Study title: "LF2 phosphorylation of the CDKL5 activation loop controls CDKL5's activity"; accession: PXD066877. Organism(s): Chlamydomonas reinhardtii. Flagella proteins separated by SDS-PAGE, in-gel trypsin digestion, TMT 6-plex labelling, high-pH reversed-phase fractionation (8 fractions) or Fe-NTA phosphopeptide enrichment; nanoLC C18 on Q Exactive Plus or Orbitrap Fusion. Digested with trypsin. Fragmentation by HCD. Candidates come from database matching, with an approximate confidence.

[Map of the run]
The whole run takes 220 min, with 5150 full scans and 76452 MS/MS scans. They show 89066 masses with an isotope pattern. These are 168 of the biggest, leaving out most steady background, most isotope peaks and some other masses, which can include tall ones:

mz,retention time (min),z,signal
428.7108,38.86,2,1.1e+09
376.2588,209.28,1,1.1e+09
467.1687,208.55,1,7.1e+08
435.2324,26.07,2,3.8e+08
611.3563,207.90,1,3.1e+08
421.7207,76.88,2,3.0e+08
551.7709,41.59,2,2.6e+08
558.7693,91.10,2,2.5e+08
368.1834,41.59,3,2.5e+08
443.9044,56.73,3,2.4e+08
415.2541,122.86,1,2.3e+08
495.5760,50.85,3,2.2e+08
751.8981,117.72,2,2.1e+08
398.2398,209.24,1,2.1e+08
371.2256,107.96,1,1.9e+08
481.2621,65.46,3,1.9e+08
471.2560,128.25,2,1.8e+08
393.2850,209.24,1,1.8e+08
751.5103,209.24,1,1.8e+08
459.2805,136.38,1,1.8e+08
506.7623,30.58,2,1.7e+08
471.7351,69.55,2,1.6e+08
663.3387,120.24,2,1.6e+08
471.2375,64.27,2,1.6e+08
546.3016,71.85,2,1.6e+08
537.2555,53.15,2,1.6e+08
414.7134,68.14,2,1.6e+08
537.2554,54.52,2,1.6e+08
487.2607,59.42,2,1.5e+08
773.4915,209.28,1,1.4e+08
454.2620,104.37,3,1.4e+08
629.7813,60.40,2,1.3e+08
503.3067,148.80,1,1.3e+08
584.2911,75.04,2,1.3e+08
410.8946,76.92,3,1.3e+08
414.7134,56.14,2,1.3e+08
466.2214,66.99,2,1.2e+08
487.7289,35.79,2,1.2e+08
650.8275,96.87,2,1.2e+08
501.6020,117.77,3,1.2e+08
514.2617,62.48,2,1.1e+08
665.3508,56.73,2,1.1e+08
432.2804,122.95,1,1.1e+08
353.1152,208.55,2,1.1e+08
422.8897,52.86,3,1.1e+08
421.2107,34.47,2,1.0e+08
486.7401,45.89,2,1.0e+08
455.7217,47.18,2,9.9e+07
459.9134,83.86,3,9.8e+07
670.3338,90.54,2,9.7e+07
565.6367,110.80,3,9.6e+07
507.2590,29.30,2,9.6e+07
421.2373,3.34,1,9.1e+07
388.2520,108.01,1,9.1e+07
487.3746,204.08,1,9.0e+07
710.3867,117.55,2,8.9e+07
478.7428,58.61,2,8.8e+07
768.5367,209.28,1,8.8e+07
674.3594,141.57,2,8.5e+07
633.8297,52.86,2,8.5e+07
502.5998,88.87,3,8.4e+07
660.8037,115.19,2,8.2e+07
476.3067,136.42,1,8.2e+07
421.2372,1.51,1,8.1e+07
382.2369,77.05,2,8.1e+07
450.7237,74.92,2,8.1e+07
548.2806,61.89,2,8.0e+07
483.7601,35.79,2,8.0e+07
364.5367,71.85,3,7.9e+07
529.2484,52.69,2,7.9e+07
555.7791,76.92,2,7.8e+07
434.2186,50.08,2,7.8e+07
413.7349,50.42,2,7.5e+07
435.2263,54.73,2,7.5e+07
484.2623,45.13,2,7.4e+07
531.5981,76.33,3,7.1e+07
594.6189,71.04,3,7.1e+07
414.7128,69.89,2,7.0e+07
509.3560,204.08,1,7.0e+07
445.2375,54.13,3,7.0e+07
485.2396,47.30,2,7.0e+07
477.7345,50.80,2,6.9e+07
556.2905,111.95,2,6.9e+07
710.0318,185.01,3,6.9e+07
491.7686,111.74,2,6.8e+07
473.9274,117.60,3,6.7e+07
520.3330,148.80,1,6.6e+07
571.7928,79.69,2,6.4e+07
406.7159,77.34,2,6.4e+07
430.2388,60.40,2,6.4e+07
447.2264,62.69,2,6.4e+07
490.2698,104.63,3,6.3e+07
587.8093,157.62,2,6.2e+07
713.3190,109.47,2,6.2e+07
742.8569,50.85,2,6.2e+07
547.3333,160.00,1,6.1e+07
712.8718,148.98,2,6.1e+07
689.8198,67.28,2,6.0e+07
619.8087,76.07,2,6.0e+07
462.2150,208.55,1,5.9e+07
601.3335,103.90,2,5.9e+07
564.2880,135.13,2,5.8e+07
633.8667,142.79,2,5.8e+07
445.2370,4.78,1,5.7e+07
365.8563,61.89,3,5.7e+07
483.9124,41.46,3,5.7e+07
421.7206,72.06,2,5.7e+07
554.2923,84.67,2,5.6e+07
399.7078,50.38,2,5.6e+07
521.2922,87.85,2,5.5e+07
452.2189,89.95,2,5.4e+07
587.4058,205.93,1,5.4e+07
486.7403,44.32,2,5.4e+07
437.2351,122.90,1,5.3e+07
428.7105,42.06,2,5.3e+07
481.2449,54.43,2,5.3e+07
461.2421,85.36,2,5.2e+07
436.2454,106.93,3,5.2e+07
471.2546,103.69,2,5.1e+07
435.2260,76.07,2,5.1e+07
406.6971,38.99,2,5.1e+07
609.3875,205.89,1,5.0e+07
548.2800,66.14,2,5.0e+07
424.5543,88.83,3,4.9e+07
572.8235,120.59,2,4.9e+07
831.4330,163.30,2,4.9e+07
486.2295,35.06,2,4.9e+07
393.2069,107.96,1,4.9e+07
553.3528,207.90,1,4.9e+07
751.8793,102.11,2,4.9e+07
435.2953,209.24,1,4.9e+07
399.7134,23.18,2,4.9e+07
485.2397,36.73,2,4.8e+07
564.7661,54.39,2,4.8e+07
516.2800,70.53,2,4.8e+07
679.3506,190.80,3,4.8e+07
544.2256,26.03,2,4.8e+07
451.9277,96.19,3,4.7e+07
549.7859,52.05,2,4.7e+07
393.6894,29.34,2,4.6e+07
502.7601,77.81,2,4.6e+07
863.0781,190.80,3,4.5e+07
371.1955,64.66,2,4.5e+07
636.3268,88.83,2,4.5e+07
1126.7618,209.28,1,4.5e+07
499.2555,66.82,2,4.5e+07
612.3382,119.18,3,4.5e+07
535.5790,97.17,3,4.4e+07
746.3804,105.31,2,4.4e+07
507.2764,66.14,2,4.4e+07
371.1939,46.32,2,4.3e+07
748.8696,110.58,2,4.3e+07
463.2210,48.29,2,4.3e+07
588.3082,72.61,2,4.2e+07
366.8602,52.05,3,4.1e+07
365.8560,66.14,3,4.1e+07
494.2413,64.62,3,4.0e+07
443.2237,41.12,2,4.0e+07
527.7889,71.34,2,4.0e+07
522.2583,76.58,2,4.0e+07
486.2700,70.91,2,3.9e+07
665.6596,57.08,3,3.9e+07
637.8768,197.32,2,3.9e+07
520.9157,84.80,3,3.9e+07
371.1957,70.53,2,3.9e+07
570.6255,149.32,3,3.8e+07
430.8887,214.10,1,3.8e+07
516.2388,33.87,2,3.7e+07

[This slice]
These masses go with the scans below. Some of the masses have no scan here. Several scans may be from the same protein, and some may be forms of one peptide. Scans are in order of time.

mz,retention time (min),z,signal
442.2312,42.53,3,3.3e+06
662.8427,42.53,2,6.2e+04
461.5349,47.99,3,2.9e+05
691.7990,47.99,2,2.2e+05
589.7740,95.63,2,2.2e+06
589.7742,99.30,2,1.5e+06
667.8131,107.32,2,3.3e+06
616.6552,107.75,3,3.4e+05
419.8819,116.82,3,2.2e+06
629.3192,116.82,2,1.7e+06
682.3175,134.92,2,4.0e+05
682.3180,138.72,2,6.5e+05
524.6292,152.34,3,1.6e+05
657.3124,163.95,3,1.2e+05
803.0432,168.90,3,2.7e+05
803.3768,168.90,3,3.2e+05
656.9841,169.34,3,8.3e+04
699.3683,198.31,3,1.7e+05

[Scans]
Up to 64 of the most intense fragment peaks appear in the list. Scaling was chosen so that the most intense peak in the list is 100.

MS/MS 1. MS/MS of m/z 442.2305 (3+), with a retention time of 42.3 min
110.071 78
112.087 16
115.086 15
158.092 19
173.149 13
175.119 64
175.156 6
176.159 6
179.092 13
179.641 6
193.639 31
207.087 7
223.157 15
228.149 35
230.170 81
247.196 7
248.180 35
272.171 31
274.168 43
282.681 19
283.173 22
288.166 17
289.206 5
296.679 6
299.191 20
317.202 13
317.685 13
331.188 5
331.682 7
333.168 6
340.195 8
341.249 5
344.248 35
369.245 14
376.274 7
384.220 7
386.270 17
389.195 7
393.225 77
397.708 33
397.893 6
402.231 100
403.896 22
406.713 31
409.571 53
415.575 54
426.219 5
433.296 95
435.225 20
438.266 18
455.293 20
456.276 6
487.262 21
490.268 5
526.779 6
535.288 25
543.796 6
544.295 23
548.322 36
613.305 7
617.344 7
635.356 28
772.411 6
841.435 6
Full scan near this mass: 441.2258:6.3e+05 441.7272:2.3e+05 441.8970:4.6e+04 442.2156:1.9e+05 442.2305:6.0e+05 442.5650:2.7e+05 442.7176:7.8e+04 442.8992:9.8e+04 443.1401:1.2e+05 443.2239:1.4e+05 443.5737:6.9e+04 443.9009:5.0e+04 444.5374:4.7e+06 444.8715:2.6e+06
Explained peaks:
376.274 → y1
433.296 → y2
548.322 → y3
635.356 → y4
772.411 → y5
386.270 → b1
193.639 → b1++
617.344 → y4-H2O
841.435 → y6-H3PO4
455.293 → b2-H3PO4
228.149 → b2-H3PO4++
296.679 → b3-H3PO4++
340.195 → b4-H3PO4++
397.708 → b5-H3PO4++
426.219 → b6-H3PO4++
409.571 → precursor-H3PO4+++
110.071 → Imm-H
112.087 → Imm-R-NH3
230.170 → intact tag
Interpretation: [+229.1629]-RS[+79.9663]HSDGK[+229.1629] 0.99
From: Uncharacterized protein (CHLRE_12g508100v5, A8IK96)

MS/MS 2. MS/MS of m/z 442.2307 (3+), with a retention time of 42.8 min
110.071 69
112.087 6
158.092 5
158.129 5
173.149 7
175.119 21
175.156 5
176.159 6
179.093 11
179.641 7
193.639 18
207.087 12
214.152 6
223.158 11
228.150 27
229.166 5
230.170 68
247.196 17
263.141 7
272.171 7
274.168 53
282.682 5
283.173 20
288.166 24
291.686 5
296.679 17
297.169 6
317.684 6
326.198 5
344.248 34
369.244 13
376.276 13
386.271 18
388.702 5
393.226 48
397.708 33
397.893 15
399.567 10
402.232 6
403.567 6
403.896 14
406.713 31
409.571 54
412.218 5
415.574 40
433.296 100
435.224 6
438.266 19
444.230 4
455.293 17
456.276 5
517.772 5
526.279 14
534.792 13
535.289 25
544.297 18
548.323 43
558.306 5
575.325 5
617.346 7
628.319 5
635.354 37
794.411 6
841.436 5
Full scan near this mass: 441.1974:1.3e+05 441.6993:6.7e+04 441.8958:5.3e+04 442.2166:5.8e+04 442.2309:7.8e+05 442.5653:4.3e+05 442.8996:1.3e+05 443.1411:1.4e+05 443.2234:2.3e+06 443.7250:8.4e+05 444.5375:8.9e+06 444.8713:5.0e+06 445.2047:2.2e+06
Same precursor as scan 1. Recurring here: that scan's b1, b1++, y1, y2, y3 and y4.
Explained peaks:
376.276 → y1
433.296 → y2
548.323 → y3
635.354 → y4
386.271 → b1
193.639 → b1++
617.346 → y4-H2O
841.436 → y6-H3PO4
455.293 → b2-H3PO4
228.150 → b2-H3PO4++
296.679 → b3-H3PO4++
794.411 → b5-H3PO4
397.708 → b5-H3PO4++
409.571 → precursor-H3PO4+++
110.071 → Imm-H
112.087 → Imm-R-NH3
230.170 → intact tag
Interpretation: [+229.1629]-RS[+79.9663]HSDGK[+229.1629] 0.99
From: Uncharacterized protein (CHLRE_12g508100v5, A8IK96)

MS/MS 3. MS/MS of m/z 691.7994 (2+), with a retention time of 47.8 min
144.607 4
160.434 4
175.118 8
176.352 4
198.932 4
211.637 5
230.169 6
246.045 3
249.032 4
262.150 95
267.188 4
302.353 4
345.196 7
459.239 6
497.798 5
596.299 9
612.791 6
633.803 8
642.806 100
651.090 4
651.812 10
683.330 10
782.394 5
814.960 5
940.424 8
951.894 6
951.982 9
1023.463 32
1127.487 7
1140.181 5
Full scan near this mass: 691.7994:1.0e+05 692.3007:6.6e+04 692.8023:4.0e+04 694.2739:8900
Explained peaks:
175.118 → y1
262.150 → y2
345.196 → b1
459.239 → b3
596.299 → b4
683.330 → b5
782.394 → b6
940.424 → y10-H3PO4
1023.463 → b9-H3PO4
642.806 → precursor-H3PO4++
230.169 → intact tag
Interpretation: [+229.1629]-DGGHSVGS[+79.9663]DSR 0.95
From: Uncharacterized protein (CHLRE_12g508100v5, A8IK96)

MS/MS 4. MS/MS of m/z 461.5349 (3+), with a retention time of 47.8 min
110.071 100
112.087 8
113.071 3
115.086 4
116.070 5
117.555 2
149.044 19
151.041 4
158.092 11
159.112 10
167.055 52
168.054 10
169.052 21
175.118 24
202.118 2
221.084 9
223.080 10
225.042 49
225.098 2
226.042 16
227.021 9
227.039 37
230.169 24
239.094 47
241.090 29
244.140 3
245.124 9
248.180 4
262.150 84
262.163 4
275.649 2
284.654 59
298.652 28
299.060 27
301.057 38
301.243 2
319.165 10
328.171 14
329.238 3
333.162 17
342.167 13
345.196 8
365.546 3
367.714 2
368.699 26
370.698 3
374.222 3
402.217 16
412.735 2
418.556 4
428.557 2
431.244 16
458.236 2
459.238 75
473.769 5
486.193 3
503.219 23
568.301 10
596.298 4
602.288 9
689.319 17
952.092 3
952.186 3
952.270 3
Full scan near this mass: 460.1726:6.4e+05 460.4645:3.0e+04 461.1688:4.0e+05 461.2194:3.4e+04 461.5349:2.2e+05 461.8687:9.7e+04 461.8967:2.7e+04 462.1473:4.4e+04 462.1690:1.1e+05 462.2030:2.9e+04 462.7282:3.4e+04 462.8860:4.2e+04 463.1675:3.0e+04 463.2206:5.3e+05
The same neutral mass as scan 3, at another charge and at about the same time. Recurring here: scan 3's b1, b3, b4, y1 and y2.
Explained peaks:
175.118 → y1
262.150 → y2
345.196 → b1
402.217 → b2
459.238 → b3
596.298 → b4
298.652 → b4++
342.167 → b5++
158.092 → y1-NH3
244.140 → y2-H2O
245.124 → y2-NH3
503.219 → y5-H3PO4
602.288 → y6-H3PO4
689.319 → y7-H3PO4
333.162 → b5-H2O++
374.222 → a2
431.244 → a3
568.301 → a4
225.098 → internal-HS
110.071 → Imm-H
112.087 → Imm-R-NH3
230.169 → intact tag
Interpretation: [+229.1629]-DGGHSVGS[+79.9663]DSR 0.90 / [+229.1629]-DGGHS[+79.9663]VGSDSR 0.05
These differ only in where the modification sits.
From: Uncharacterized protein (CHLRE_12g508100v5, A8IK96)

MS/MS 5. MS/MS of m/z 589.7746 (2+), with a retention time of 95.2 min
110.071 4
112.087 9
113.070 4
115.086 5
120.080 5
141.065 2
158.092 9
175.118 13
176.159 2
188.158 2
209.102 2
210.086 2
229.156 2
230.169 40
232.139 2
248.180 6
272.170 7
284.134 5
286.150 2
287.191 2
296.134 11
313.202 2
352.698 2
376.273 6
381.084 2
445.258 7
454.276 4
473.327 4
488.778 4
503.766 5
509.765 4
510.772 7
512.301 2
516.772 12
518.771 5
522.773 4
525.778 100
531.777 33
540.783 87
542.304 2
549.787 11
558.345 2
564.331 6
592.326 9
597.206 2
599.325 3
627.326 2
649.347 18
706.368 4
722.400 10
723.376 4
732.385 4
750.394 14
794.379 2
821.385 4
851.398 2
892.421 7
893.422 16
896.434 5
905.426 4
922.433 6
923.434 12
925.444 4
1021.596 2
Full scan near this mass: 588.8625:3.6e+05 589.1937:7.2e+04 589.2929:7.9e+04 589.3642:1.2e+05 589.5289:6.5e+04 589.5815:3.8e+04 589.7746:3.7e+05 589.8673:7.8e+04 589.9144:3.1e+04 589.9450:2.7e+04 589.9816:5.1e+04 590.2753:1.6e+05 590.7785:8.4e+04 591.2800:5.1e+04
Explained peaks:
175.118 → y1
287.191 → b1
445.258 → b3
592.326 → b4
649.347 → b5
750.394 → b6
158.092 → y1-NH3
794.379 → y8-H3PO4
732.385 → b6-H2O
564.331 → a4
722.400 → a6
540.783 → precursor-H3PO4++
112.087 → Imm-R-NH3
120.080 → Imm-F
230.169 → intact tag
Interpretation: [+229.1629]-GTGFGTSS[+79.9663]R 0.80 / [+229.1629]-GTGFGTS[+79.9663]SR 0.15
These differ only in where the modification sits.
From: Uncharacterized protein (CHLRE_12g508100v5, A8IK96)

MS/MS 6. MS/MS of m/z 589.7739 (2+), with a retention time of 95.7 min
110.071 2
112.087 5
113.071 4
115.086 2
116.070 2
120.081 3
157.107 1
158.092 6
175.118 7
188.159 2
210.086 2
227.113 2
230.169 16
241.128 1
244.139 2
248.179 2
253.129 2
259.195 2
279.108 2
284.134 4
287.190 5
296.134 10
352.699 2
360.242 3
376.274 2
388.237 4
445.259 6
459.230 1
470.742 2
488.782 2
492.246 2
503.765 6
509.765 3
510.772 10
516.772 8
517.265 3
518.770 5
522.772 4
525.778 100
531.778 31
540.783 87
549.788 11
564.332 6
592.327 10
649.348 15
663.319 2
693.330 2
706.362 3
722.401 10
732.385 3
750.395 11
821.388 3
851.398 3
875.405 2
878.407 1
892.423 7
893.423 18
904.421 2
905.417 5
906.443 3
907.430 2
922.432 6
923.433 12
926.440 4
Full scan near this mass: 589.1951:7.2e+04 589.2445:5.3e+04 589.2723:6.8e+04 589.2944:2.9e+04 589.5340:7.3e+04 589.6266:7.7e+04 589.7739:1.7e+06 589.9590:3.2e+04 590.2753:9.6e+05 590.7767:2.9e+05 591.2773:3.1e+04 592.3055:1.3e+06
Explained peaks:
175.118 → y1
287.190 → b1
388.237 → b2
445.259 → b3
592.327 → b4
649.348 → b5
750.395 → b6
157.107 → y1-H2O
158.092 → y1-NH3
244.139 → y2-H3PO4
693.330 → y7-H3PO4
732.385 → b6-H2O
906.443 → b8-H3PO4
259.195 → a1
360.242 → a2
564.332 → a4
722.401 → a6
540.783 → precursor-H3PO4++
112.087 → Imm-R-NH3
120.081 → Imm-F
230.169 → intact tag
Interpretation: [+229.1629]-GTGFGTSS[+79.9663]R 0.90 / [+229.1629]-GTGFGTS[+79.9663]SR 0.05
These differ only in where the modification sits.
From: Uncharacterized protein (CHLRE_12g508100v5, A8IK96)

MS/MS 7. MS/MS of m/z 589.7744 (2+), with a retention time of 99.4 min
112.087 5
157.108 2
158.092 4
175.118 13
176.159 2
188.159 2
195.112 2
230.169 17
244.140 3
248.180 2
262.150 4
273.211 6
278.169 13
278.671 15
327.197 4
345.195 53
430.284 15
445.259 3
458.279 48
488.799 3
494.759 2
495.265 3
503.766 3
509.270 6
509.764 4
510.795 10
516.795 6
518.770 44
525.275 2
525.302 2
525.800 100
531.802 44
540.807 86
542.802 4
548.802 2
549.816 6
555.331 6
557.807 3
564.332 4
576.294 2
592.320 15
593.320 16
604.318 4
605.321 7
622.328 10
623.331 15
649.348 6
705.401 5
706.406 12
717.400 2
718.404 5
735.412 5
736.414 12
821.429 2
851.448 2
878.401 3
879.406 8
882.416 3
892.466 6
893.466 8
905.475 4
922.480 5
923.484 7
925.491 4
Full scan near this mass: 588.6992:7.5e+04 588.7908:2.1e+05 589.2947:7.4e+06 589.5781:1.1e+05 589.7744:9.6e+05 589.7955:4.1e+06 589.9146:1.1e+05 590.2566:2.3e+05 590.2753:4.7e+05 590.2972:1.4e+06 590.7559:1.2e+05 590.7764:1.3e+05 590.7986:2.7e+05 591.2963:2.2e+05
Explained peaks:
175.118 → y1
262.150 → y2
445.259 → b3
649.348 → b5
157.108 → y1-H2O
158.092 → y1-NH3
244.140 → y2-H2O
112.087 → Imm-R-NH3
230.169 → intact tag
Interpretation: [+229.1629]-GTGFGTS[+79.9663]SR 0.50 / [+229.1629]-GTGFGTSS[+79.9663]R 0.20 / [+229.1629]-GTGFGT[+79.9663]SSR 0.20
These differ only in where the modification sits.
From: Uncharacterized protein (CHLRE_12g508100v5, A8IK96)

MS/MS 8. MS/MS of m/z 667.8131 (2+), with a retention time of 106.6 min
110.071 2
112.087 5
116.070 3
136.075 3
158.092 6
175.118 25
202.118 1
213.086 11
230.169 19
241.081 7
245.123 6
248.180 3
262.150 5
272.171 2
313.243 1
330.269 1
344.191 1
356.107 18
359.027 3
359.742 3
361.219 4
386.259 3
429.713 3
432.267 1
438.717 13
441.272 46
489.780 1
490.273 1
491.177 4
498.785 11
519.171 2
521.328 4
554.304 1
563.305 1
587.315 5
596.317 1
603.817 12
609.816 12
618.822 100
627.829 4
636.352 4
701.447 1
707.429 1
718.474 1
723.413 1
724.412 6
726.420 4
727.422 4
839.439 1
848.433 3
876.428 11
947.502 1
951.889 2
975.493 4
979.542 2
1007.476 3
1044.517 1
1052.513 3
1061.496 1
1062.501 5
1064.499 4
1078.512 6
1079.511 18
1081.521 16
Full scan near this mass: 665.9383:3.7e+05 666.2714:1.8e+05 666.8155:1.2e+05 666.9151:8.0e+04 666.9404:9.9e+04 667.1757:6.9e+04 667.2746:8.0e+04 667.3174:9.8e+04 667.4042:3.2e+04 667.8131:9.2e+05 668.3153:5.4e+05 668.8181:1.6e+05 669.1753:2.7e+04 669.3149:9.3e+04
Explained peaks:
175.118 → y1
262.150 → y2
361.219 → y3
718.474 → y4
359.742 → y4++
441.272 → y5++
498.785 → y6++
563.305 → y7++
158.092 → y1-NH3
245.123 → y2-NH3
344.191 → y3-NH3
701.447 → y4-NH3
432.267 → y5-H2O++
979.542 → y6-NH3
489.780 → y6-H2O++
490.273 → y6-NH3++
554.304 → y7-H2O++
241.081 → b2-H3PO4
356.107 → b3-H3PO4
519.171 → b4-H3PO4
876.428 → b5-H3PO4
438.717 → b5-H3PO4++
975.493 → b6-H3PO4
618.822 → precursor-H3PO4++
521.328 → internal-YK[+229.1629]
636.352 → internal-DYK[+229.1629]
707.429 → internal-YK[+229.1629]VS
112.087 → Imm-R-NH3
136.075 → Imm-Y
230.169 → intact tag
Interpretation: [+42.0106]-S[+79.9663]EDYK[+229.1629]VSR 0.99
From: Uncharacterized protein (CHLRE_12g508100v5, A8IK96)

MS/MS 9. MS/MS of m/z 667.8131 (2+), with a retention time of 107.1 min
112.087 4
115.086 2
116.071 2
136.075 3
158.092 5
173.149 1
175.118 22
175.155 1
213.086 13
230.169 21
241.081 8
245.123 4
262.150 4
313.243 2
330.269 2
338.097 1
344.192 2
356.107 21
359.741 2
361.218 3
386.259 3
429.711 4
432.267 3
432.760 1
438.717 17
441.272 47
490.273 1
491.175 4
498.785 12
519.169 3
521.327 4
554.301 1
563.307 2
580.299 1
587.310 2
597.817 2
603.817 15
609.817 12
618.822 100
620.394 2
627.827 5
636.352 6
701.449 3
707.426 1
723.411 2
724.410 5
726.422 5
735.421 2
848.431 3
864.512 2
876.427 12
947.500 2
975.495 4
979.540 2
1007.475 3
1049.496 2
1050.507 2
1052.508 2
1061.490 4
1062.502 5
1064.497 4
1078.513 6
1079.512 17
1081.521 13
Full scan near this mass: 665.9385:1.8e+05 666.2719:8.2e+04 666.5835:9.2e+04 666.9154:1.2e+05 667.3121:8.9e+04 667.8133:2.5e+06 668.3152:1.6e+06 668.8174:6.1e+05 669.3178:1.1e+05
Same precursor as scan 8. The peaks in common include scan 8's y1, y2, y3, y4++, y5++, y6++ and y7++.
Explained peaks:
175.118 → y1
262.150 → y2
361.218 → y3
359.741 → y4++
441.272 → y5++
498.785 → y6++
563.307 → y7++
158.092 → y1-NH3
245.123 → y2-NH3
344.192 → y3-NH3
701.449 → y4-NH3
864.512 → y5-NH3
432.267 → y5-H2O++
432.760 → y5-NH3++
979.540 → y6-NH3
490.273 → y6-NH3++
554.301 → y7-H2O++
241.081 → b2-H3PO4
356.107 → b3-H3PO4
519.169 → b4-H3PO4
876.427 → b5-H3PO4
438.717 → b5-H3PO4++
975.495 → b6-H3PO4
618.822 → precursor-H3PO4++
521.327 → internal-YK[+229.1629]
620.394 → internal-YK[+229.1629]V
636.352 → internal-DYK[+229.1629]
707.426 → internal-YK[+229.1629]VS
735.421 → internal-DYK[+229.1629]V
112.087 → Imm-R-NH3
136.075 → Imm-Y
230.169 → intact tag
Interpretation: [+42.0106]-S[+79.9663]EDYK[+229.1629]VSR 0.99
From: Uncharacterized protein (CHLRE_12g508100v5, A8IK96)

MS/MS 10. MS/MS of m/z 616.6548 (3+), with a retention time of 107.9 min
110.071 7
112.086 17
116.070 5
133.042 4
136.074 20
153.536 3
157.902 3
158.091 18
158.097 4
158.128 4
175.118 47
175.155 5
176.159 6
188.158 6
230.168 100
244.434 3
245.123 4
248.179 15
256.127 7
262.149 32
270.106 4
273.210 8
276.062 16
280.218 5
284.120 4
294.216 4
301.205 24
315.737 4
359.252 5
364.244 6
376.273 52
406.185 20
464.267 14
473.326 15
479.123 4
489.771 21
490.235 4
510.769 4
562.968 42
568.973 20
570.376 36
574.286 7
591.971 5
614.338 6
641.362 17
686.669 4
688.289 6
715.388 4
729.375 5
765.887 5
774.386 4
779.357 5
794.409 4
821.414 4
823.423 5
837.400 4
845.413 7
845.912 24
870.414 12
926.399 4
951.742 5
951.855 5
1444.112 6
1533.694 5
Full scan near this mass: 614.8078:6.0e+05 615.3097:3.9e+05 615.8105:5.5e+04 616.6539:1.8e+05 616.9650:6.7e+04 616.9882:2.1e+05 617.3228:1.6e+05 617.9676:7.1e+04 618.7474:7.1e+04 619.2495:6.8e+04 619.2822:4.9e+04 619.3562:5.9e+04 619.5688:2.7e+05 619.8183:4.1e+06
Explained peaks:
175.118 → y1
262.149 → y2
489.771 → y6++
301.205 → b1
464.267 → b2
870.414 → b5
614.338 → b6++
158.091 → y1-NH3
245.123 → y2-NH3
273.210 → a1
112.086 → Imm-R-NH3
136.074 → Imm-Y
230.168 → intact tag
Interpretation: [+229.1629]-AYYQDK[+229.1629]TEESR 0.99
From: Uncharacterized protein (CHLRE_16g682725v5, A8JBB4)

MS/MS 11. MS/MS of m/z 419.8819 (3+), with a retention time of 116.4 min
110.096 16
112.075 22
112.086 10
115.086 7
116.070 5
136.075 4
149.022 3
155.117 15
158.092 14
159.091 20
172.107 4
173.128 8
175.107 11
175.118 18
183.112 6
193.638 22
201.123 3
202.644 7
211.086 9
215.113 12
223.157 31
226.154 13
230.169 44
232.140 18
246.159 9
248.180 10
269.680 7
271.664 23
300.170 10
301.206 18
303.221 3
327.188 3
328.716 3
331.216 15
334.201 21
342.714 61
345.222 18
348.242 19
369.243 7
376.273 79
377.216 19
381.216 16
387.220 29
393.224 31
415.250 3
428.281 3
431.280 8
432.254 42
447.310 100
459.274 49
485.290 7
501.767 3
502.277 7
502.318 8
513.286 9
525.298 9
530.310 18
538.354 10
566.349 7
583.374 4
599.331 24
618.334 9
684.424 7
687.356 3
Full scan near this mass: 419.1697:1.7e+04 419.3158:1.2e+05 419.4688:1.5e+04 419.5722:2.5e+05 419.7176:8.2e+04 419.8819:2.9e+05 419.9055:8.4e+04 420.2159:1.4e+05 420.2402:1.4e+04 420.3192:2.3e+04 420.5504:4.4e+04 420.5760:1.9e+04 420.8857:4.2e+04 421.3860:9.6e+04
Explained peaks:
175.118 → y1
232.140 → y2
345.222 → y3
432.254 → y4
618.334 → y5
193.638 → b1++
158.092 → y1-NH3
215.113 → y2-NH3
687.356 → y6-H3PO4
271.664 → b3-H3PO4++
387.220 → precursor-H3PO4+++
112.086 → Imm-R-NH3
159.091 → Imm-W
230.169 → intact tag
Interpretation: [+229.1629]-RSS[+79.9663]WSIGR 0.70 / [+229.1629]-RS[+79.9663]SWSIGR 0.25
These differ only in where the modification sits.
From: Uncharacterized protein (CHLRE_12g508100v5, A8IK96)

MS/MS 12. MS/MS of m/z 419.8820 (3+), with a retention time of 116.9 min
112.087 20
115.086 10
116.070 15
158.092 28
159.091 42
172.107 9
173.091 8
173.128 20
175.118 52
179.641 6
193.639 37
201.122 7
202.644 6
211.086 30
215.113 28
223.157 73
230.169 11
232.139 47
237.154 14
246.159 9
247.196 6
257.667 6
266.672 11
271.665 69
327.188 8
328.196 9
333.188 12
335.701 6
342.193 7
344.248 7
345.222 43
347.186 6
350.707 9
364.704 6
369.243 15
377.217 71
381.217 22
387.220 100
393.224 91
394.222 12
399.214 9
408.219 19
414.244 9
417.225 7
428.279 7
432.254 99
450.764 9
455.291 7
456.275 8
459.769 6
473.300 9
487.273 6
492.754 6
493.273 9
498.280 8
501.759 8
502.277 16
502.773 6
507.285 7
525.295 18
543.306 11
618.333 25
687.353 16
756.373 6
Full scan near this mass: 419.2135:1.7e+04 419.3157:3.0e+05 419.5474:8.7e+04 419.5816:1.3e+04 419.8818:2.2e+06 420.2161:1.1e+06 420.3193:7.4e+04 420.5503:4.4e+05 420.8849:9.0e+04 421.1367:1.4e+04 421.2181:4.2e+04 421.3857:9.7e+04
Explained peaks:
175.118 → y1
232.139 → y2
345.222 → y3
432.254 → y4
618.333 → y5
193.639 → b1++
473.300 → b2
237.154 → b2++
158.092 → y1-NH3
215.113 → y2-NH3
328.196 → y3-NH3
414.244 → y4-H2O
687.353 → y6-H3PO4
455.291 → b2-H2O
456.275 → b2-NH3
271.665 → b3-H3PO4++
364.704 → b4-H3PO4++
408.219 → b5-H3PO4++
493.273 → b7-H3PO4++
387.220 → precursor-H3PO4+++
173.128 → internal-SI-CO
201.122 → internal-SI
112.087 → Imm-R-NH3
159.091 → Imm-W
230.169 → intact tag
Interpretation: [+229.1629]-RSS[+79.9663]WSIGR 0.99
From: Uncharacterized protein (CHLRE_12g508100v5, A8IK96)

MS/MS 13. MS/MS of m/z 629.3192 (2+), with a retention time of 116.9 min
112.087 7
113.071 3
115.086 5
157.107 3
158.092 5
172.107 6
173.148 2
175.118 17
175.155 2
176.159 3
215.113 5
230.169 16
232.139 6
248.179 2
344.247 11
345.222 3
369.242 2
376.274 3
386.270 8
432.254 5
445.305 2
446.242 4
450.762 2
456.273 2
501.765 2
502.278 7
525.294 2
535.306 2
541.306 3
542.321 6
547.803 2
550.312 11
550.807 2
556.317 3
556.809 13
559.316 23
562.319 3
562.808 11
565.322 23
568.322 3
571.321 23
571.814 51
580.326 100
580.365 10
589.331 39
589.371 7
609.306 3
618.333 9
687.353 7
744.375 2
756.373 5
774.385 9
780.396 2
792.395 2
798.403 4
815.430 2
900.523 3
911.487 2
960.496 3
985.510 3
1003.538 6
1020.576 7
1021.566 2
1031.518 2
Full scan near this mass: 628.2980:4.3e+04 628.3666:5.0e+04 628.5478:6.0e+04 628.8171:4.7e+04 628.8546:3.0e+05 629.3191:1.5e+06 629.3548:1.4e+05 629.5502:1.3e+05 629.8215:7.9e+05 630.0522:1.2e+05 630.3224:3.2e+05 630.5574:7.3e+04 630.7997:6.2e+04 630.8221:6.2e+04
Same neutral mass as scan 12, in a different charge state and at about the same time. Shared peaks include that scan's y1, y2, y3, y4 and y5.
Explained peaks:
175.118 → y1
232.139 → y2
345.222 → y3
432.254 → y4
618.333 → y5
386.270 → b1
157.107 → y1-H2O
158.092 → y1-NH3
215.113 → y2-NH3
687.353 → y6-H3PO4
774.385 → y7-H3PO4
456.273 → b2-NH3
542.321 → b3-H3PO4
815.430 → b5-H3PO4
445.305 → a2
580.326 → precursor-H3PO4++
112.087 → Imm-R-NH3
230.169 → intact tag
Interpretation: [+229.1629]-RSS[+79.9663]WSIGR 0.95
From: Uncharacterized protein (CHLRE_12g508100v5, A8IK96)

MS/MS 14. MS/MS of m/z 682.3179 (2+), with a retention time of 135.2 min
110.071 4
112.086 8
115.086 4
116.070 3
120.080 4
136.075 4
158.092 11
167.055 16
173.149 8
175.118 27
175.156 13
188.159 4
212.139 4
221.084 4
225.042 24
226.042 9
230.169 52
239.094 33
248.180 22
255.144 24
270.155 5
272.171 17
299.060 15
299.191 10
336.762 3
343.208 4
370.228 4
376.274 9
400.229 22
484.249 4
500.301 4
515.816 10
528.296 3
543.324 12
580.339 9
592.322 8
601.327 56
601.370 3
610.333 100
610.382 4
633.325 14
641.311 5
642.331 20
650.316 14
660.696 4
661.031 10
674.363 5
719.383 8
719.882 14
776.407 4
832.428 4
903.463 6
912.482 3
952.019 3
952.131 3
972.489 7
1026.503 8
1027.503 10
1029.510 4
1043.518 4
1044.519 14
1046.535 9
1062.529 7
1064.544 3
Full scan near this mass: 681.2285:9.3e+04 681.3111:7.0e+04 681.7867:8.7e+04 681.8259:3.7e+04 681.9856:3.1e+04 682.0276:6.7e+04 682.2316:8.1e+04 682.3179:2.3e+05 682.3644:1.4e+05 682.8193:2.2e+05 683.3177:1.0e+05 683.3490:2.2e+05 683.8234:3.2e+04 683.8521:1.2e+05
Explained peaks:
175.118 → y1
272.171 → y2
343.208 → y3
158.092 → y1-NH3
255.144 → y2-NH3
674.363 → y6-CH4SO
832.428 → y8-CH4SO
903.463 → y9-CH4SO
370.228 → b2-H3PO4
528.296 → b4-H3PO4
776.407 → b6-H3PO4
633.325 → precursor-H3PO4++
650.316 → precursor-CH4SO++
112.086 → Imm-R-NH3
120.080 → Imm-F
230.169 → intact tag
Interpretation: [+229.1629]-S[+79.9663]ASAFTM[+15.9949]APR 0.75 / [+229.1629]-SAS[+79.9663]AFTM[+15.9949]APR 0.10 / other 0.15
These differ only in where the modification sits.
From: Uncharacterized protein (CHLRE_12g508100v5, A8IK96)

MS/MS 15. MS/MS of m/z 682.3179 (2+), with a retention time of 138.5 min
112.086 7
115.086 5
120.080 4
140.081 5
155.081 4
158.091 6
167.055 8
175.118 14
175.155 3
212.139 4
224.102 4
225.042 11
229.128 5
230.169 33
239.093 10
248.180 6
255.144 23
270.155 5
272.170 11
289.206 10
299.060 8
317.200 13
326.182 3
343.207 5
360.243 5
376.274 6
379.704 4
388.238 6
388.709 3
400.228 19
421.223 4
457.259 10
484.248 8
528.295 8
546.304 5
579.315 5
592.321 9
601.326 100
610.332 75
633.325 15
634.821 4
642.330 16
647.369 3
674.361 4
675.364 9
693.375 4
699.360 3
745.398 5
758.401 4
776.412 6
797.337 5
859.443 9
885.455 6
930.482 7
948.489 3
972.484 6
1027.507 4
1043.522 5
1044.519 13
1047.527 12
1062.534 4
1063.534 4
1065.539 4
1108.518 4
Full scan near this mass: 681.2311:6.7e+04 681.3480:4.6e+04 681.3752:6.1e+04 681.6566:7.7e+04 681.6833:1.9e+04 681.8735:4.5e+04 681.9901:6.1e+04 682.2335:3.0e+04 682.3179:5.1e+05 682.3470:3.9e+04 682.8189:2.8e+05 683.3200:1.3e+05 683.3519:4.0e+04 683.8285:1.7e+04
Explained peaks:
175.118 → y1
272.170 → y2
343.207 → y3
317.200 → b1
388.238 → b2
546.304 → b4
693.375 → b5
158.091 → y1-NH3
255.144 → y2-NH3
326.182 → y3-NH3
457.259 → b3-H2O
528.295 → b4-H2O
675.364 → b5-H2O
776.412 → b6-H3PO4
289.206 → a1
360.243 → a2
633.325 → precursor-H3PO4++
112.086 → Imm-R-NH3
120.080 → Imm-F
230.169 → intact tag
Interpretation: [+229.1629]-SASAFT[+79.9663]M[+15.9949]APR 0.60 / [+229.1629]-SAS[+79.9663]AFTM[+15.9949]APR 0.40
These differ only in where the modification sits.
From: Uncharacterized protein (CHLRE_12g508100v5, A8IK96)

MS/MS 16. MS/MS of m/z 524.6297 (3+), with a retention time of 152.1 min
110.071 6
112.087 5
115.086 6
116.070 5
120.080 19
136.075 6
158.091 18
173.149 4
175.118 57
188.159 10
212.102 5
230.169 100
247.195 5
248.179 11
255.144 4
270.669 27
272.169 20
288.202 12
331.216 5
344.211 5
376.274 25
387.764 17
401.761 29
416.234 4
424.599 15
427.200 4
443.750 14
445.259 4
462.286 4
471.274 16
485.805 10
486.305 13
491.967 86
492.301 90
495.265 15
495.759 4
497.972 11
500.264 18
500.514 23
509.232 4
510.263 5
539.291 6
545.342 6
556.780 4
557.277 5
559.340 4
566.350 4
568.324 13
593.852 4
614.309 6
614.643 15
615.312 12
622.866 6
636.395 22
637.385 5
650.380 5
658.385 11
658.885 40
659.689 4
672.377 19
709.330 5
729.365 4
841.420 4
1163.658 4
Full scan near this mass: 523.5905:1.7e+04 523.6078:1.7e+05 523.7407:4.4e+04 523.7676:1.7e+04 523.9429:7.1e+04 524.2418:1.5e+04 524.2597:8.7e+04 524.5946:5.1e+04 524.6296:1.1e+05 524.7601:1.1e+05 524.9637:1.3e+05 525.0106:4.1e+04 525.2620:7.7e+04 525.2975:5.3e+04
Explained peaks:
175.118 → y1
288.202 → y2
344.211 → b1
445.259 → b2
401.761 → b3++
485.805 → b5++
559.340 → b6++
158.091 → y1-NH3
672.377 → y6-H3PO4
593.852 → b7-H3PO4++
491.967 → precursor-H3PO4+++
112.087 → Imm-R-NH3
120.080 → Imm-F
230.169 → intact tag
492.301 → precursor-H3PO4+++ M+1
Interpretation: [+229.1629]-NTK[+229.1629]PAFS[+79.9663]LR 0.90
From: Uncharacterized protein (CHLRE_12g508100v5, A8IK96)

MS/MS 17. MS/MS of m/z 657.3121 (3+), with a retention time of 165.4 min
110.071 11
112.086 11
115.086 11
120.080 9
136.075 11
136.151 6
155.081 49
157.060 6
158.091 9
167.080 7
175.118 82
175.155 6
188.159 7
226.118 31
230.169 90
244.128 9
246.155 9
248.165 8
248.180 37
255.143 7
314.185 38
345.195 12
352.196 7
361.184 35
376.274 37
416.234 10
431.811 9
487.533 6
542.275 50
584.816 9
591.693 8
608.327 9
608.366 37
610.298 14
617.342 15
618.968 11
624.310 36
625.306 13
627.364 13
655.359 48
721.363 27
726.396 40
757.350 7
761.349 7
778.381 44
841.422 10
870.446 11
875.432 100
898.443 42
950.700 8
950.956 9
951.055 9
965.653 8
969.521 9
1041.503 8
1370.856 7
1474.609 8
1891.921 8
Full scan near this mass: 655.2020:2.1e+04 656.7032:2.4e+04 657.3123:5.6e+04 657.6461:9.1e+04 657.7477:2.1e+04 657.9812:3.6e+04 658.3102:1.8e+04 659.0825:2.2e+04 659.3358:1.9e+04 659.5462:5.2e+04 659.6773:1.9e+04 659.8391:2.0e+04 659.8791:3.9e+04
Explained peaks:
175.118 → y1
246.155 → y2
624.310 → y6
721.363 → y7
361.184 → y7++
778.381 → y8
875.432 → y9
345.195 → b1
416.234 → b2
158.091 → y1-NH3
761.349 → y8-NH3
542.275 → b4-H3PO4
655.359 → b5-H3PO4
726.396 → b6-H3PO4
841.422 → b7-H3PO4
898.443 → b8-H3PO4
155.081 → internal-PG
226.118 → internal-PGA
112.086 → Imm-R-NH3
136.075 → Imm-Y
230.169 → intact tag
Interpretation: [+229.1629]-DAGS[+79.9663]LAN[+0.9840]GVPGPGAYSAR 0.90
From: Uncharacterized protein (CHLRE_12g508100v5, A8IK96)

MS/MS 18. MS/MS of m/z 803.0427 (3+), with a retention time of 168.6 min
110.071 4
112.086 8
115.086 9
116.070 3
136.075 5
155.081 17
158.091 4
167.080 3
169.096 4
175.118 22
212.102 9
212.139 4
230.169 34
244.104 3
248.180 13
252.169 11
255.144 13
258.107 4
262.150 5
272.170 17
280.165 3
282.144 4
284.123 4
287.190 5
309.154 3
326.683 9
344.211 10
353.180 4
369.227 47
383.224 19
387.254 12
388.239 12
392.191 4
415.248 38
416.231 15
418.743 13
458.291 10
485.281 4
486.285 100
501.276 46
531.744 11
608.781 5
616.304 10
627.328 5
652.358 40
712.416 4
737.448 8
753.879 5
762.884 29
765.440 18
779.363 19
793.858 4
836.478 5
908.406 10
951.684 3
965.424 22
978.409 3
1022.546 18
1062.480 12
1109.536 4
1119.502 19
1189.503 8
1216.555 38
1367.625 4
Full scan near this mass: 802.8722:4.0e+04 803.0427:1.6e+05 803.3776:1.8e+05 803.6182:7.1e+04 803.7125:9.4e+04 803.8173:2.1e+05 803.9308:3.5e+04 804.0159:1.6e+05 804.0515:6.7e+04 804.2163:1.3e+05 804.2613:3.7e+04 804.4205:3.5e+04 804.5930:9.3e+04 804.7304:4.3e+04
Explained peaks:
175.118 → y1
272.170 → y2
501.276 → y4
616.304 → y5
779.363 → y6
908.406 → y7
965.424 → y8
1062.480 → y9
531.744 → y9++
1119.502 → y10
1216.555 → y11
608.781 → y11++
344.211 → b1
415.248 → b2
486.285 → b3
158.091 → y1-NH3
255.144 → y2-NH3
652.358 → b5-H3PO4
765.440 → b6-H3PO4
836.478 → b7-H3PO4
1022.546 → b9-H3PO4
387.254 → a2
458.291 → a3
155.081 → internal-PG
169.096 → internal-AP
212.102 → internal-GPG
258.107 → internal-AAD
284.123 → internal-DAP
309.154 → internal-PGPG
112.086 → Imm-R-NH3
136.075 → Imm-Y
230.169 → intact tag
Interpretation: [+229.1629]-NAAPS[+79.9663]LAADAPGPGEYDTQPR 0.99
From: Uncharacterized protein (CHLRE_12g508100v5, A8IK96)

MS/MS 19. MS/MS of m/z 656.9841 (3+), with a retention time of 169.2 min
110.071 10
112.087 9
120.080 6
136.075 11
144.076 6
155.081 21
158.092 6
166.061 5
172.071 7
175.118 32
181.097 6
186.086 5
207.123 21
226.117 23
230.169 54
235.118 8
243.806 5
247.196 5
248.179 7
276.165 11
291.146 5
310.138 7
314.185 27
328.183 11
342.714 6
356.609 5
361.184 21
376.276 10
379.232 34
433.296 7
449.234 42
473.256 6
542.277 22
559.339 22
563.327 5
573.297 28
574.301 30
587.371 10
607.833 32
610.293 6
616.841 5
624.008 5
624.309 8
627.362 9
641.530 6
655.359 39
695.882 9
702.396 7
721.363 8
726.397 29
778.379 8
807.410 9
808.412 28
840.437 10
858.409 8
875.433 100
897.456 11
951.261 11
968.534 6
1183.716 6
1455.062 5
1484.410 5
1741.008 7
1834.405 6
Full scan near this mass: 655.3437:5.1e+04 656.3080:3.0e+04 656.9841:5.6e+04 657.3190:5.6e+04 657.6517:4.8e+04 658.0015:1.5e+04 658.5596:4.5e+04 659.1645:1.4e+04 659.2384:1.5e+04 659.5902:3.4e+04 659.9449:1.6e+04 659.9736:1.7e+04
Against scan 17, the neutral mass is about 0.98 Da lighter. Recurring here: scan 17's y1, y6, y7, y7++, y8 and y9.
Explained peaks:
175.118 → y1
624.309 → y6
721.363 → y7
361.184 → y7++
778.379 → y8
875.433 → y9
573.297 → y12++
473.256 → b3
158.092 → y1-NH3
858.409 → y9-NH3
542.277 → b4-H3PO4
655.359 → b5-H3PO4
726.397 → b6-H3PO4
840.437 → b7-H3PO4
897.456 → b8-H3PO4
226.117 → internal-PGA
112.087 → Imm-R-NH3
136.075 → Imm-Y
230.169 → intact tag
Interpretation: [+229.1629]-DAGS[+79.9663]LANGVPGPGAYSAR 0.99
From: Uncharacterized protein (CHLRE_12g508100v5, A8IK96)

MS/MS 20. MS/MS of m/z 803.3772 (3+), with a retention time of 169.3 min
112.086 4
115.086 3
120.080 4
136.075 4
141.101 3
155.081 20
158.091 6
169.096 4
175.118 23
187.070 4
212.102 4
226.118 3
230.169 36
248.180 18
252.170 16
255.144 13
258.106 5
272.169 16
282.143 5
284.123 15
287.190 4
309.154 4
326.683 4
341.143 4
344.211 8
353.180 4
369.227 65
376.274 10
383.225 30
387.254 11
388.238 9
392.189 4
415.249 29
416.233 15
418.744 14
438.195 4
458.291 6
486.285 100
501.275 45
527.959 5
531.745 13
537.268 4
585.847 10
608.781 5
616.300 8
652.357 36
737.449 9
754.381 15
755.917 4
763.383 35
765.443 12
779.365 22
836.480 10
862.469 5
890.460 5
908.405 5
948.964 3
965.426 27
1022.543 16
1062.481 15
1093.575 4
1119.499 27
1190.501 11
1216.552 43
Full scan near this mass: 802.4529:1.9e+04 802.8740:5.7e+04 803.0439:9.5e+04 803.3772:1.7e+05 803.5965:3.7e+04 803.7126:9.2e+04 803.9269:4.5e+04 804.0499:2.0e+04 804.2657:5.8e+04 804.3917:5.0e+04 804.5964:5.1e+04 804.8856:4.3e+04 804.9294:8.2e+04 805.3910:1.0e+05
Explained peaks:
175.118 → y1
272.169 → y2
501.275 → y4
616.300 → y5
779.365 → y6
908.405 → y7
965.426 → y8
1062.481 → y9
531.745 → y9++
1119.499 → y10
1216.552 → y11
608.781 → y11++
344.211 → b1
415.249 → b2
486.285 → b3
158.091 → y1-NH3
255.144 → y2-NH3
652.357 → b5-H3PO4
765.443 → b6-H3PO4
836.480 → b7-H3PO4
1022.543 → b9-H3PO4
1093.575 → b10-H3PO4
387.254 → a2
458.291 → a3
141.101 → internal-AP-CO
155.081 → internal-PG
169.096 → internal-AP
187.070 → internal-AD
212.102 → internal-GPG
226.118 → internal-QP
258.106 → internal-AAD
284.123 → internal-DAP
309.154 → internal-PGPG
341.143 → internal-DAPG
438.195 → internal-PGPGE
112.086 → Imm-R-NH3
136.075 → Imm-Y
230.169 → intact tag
Interpretation: [+229.1629]-NAAPS[+79.9663]LAADAPGPGEYDTQPR selected as M+1 0.99
From: Uncharacterized protein (CHLRE_12g508100v5, A8IK96)

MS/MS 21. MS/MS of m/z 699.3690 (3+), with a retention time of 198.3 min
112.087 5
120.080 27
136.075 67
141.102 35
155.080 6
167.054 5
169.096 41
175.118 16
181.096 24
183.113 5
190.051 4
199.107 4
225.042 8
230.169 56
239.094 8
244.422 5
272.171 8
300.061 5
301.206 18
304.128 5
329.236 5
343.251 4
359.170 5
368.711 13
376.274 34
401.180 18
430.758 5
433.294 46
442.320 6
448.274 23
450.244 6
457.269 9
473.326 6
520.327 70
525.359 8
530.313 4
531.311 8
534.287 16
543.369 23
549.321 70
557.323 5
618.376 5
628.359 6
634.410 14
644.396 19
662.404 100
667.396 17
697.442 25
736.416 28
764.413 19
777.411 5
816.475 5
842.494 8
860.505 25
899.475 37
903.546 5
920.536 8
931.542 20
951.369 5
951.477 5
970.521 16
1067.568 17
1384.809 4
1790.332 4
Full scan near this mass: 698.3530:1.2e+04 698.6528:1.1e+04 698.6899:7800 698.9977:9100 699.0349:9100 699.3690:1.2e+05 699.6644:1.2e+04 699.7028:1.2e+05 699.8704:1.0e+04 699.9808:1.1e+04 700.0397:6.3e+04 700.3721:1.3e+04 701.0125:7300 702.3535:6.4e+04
Explained peaks:
376.274 → y1
433.294 → y2
520.327 → y3
667.396 → y4
301.206 → b1
448.274 → b2
549.321 → b3
662.404 → b4
860.505 → b6
931.542 → b7
736.416 → y5-H3PO4
368.711 → y5-H3PO4++
899.475 → y6-H3PO4
450.244 → y6-H3PO4++
970.521 → y7-H3PO4
1067.568 → y8-H3PO4
534.287 → y8-H3PO4++
531.311 → b3-H2O
644.396 → b4-H2O
842.494 → b6-H2O
634.410 → a4
903.546 → a7
141.102 → internal-AP-CO
169.096 → internal-AP
181.096 → internal-PT-H2O
199.107 → internal-PT
120.080 → Imm-F
136.075 → Imm-Y
230.169 → intact tag
Interpretation: [+229.1629]-AFTLPTAPAYS[+79.9663]FSGK[+229.1629] 0.99
From: Uncharacterized protein (CHLRE_12g508100v5, A8IK96)

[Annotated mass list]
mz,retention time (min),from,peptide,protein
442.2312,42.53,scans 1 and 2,[+229.1629]-RS[+79.9663]HSDGK[+229.1629],Uncharacterized protein (A8IK96)
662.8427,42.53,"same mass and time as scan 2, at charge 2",[+229.1629]-RS[+79.9663]HSDGK[+229.1629],Uncharacterized protein (A8IK96)
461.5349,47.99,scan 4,[+229.1629]-DGGHSVGS[+79.9663]DSR (site uncertain),Uncharacterized protein (A8IK96)
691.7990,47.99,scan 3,[+229.1629]-DGGHSVGS[+79.9663]DSR,Uncharacterized protein (A8IK96)
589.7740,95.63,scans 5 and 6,[+229.1629]-GTGFGTSS[+79.9663]R (site uncertain),Uncharacterized protein (A8IK96)
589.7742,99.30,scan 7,[+229.1629]-GTGFGTS[+79.9663]SR (site uncertain),Uncharacterized protein (A8IK96)
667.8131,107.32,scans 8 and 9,[+42.0106]-S[+79.9663]EDYK[+229.1629]VSR,Uncharacterized protein (A8IK96)
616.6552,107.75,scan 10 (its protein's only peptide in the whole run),[+229.1629]-AYYQDK[+229.1629]TEESR,Uncharacterized protein (A8JBB4) (rests on one peptide)
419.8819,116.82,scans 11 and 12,[+229.1629]-RSS[+79.9663]WSIGR,Uncharacterized protein (A8IK96)
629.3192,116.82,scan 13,[+229.1629]-RSS[+79.9663]WSIGR,Uncharacterized protein (A8IK96)
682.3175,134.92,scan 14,[+229.1629]-S[+79.9663]ASAFTM[+15.9949]APR (site uncertain),Uncharacterized protein (A8IK96)
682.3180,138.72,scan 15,[+229.1629]-SASAFT[+79.9663]M[+15.9949]APR (site uncertain),Uncharacterized protein (A8IK96)
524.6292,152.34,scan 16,[+229.1629]-NTK[+229.1629]PAFS[+79.9663]LR,Uncharacterized protein (A8IK96)
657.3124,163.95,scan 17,[+229.1629]-DAGS[+79.9663]LAN[+0.9840]GVPGPGAYSAR,Uncharacterized protein (A8IK96)
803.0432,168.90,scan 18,[+229.1629]-NAAPS[+79.9663]LAADAPGPGEYDTQPR,Uncharacterized protein (A8IK96)
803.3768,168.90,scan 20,[+229.1629]-NAAPS[+79.9663]LAADAPGPGEYDTQPR selected as M+1,Uncharacterized protein (A8IK96)
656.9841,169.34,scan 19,[+229.1629]-DAGS[+79.9663]LANGVPGPGAYSAR,Uncharacterized protein (A8IK96)
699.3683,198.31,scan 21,[+229.1629]-AFTLPTAPAYS[+79.9663]FSGK[+229.1629],Uncharacterized protein (A8IK96)

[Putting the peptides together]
- Scans 1, 2, 3, 4, 5, 6, 7, 8, 9, 11, 12, 13, 14, 15, 16, 17, 18, 19, 20 and 21: 10 peptides of Uncharacterized protein (CHLRE_12g508100v5, A8IK96). These scans cover residues 2-9, 14-28, 53-61, 122-131, 165-192, 224-231, 235-252, 259-269 and 303-311 of its 463 residues.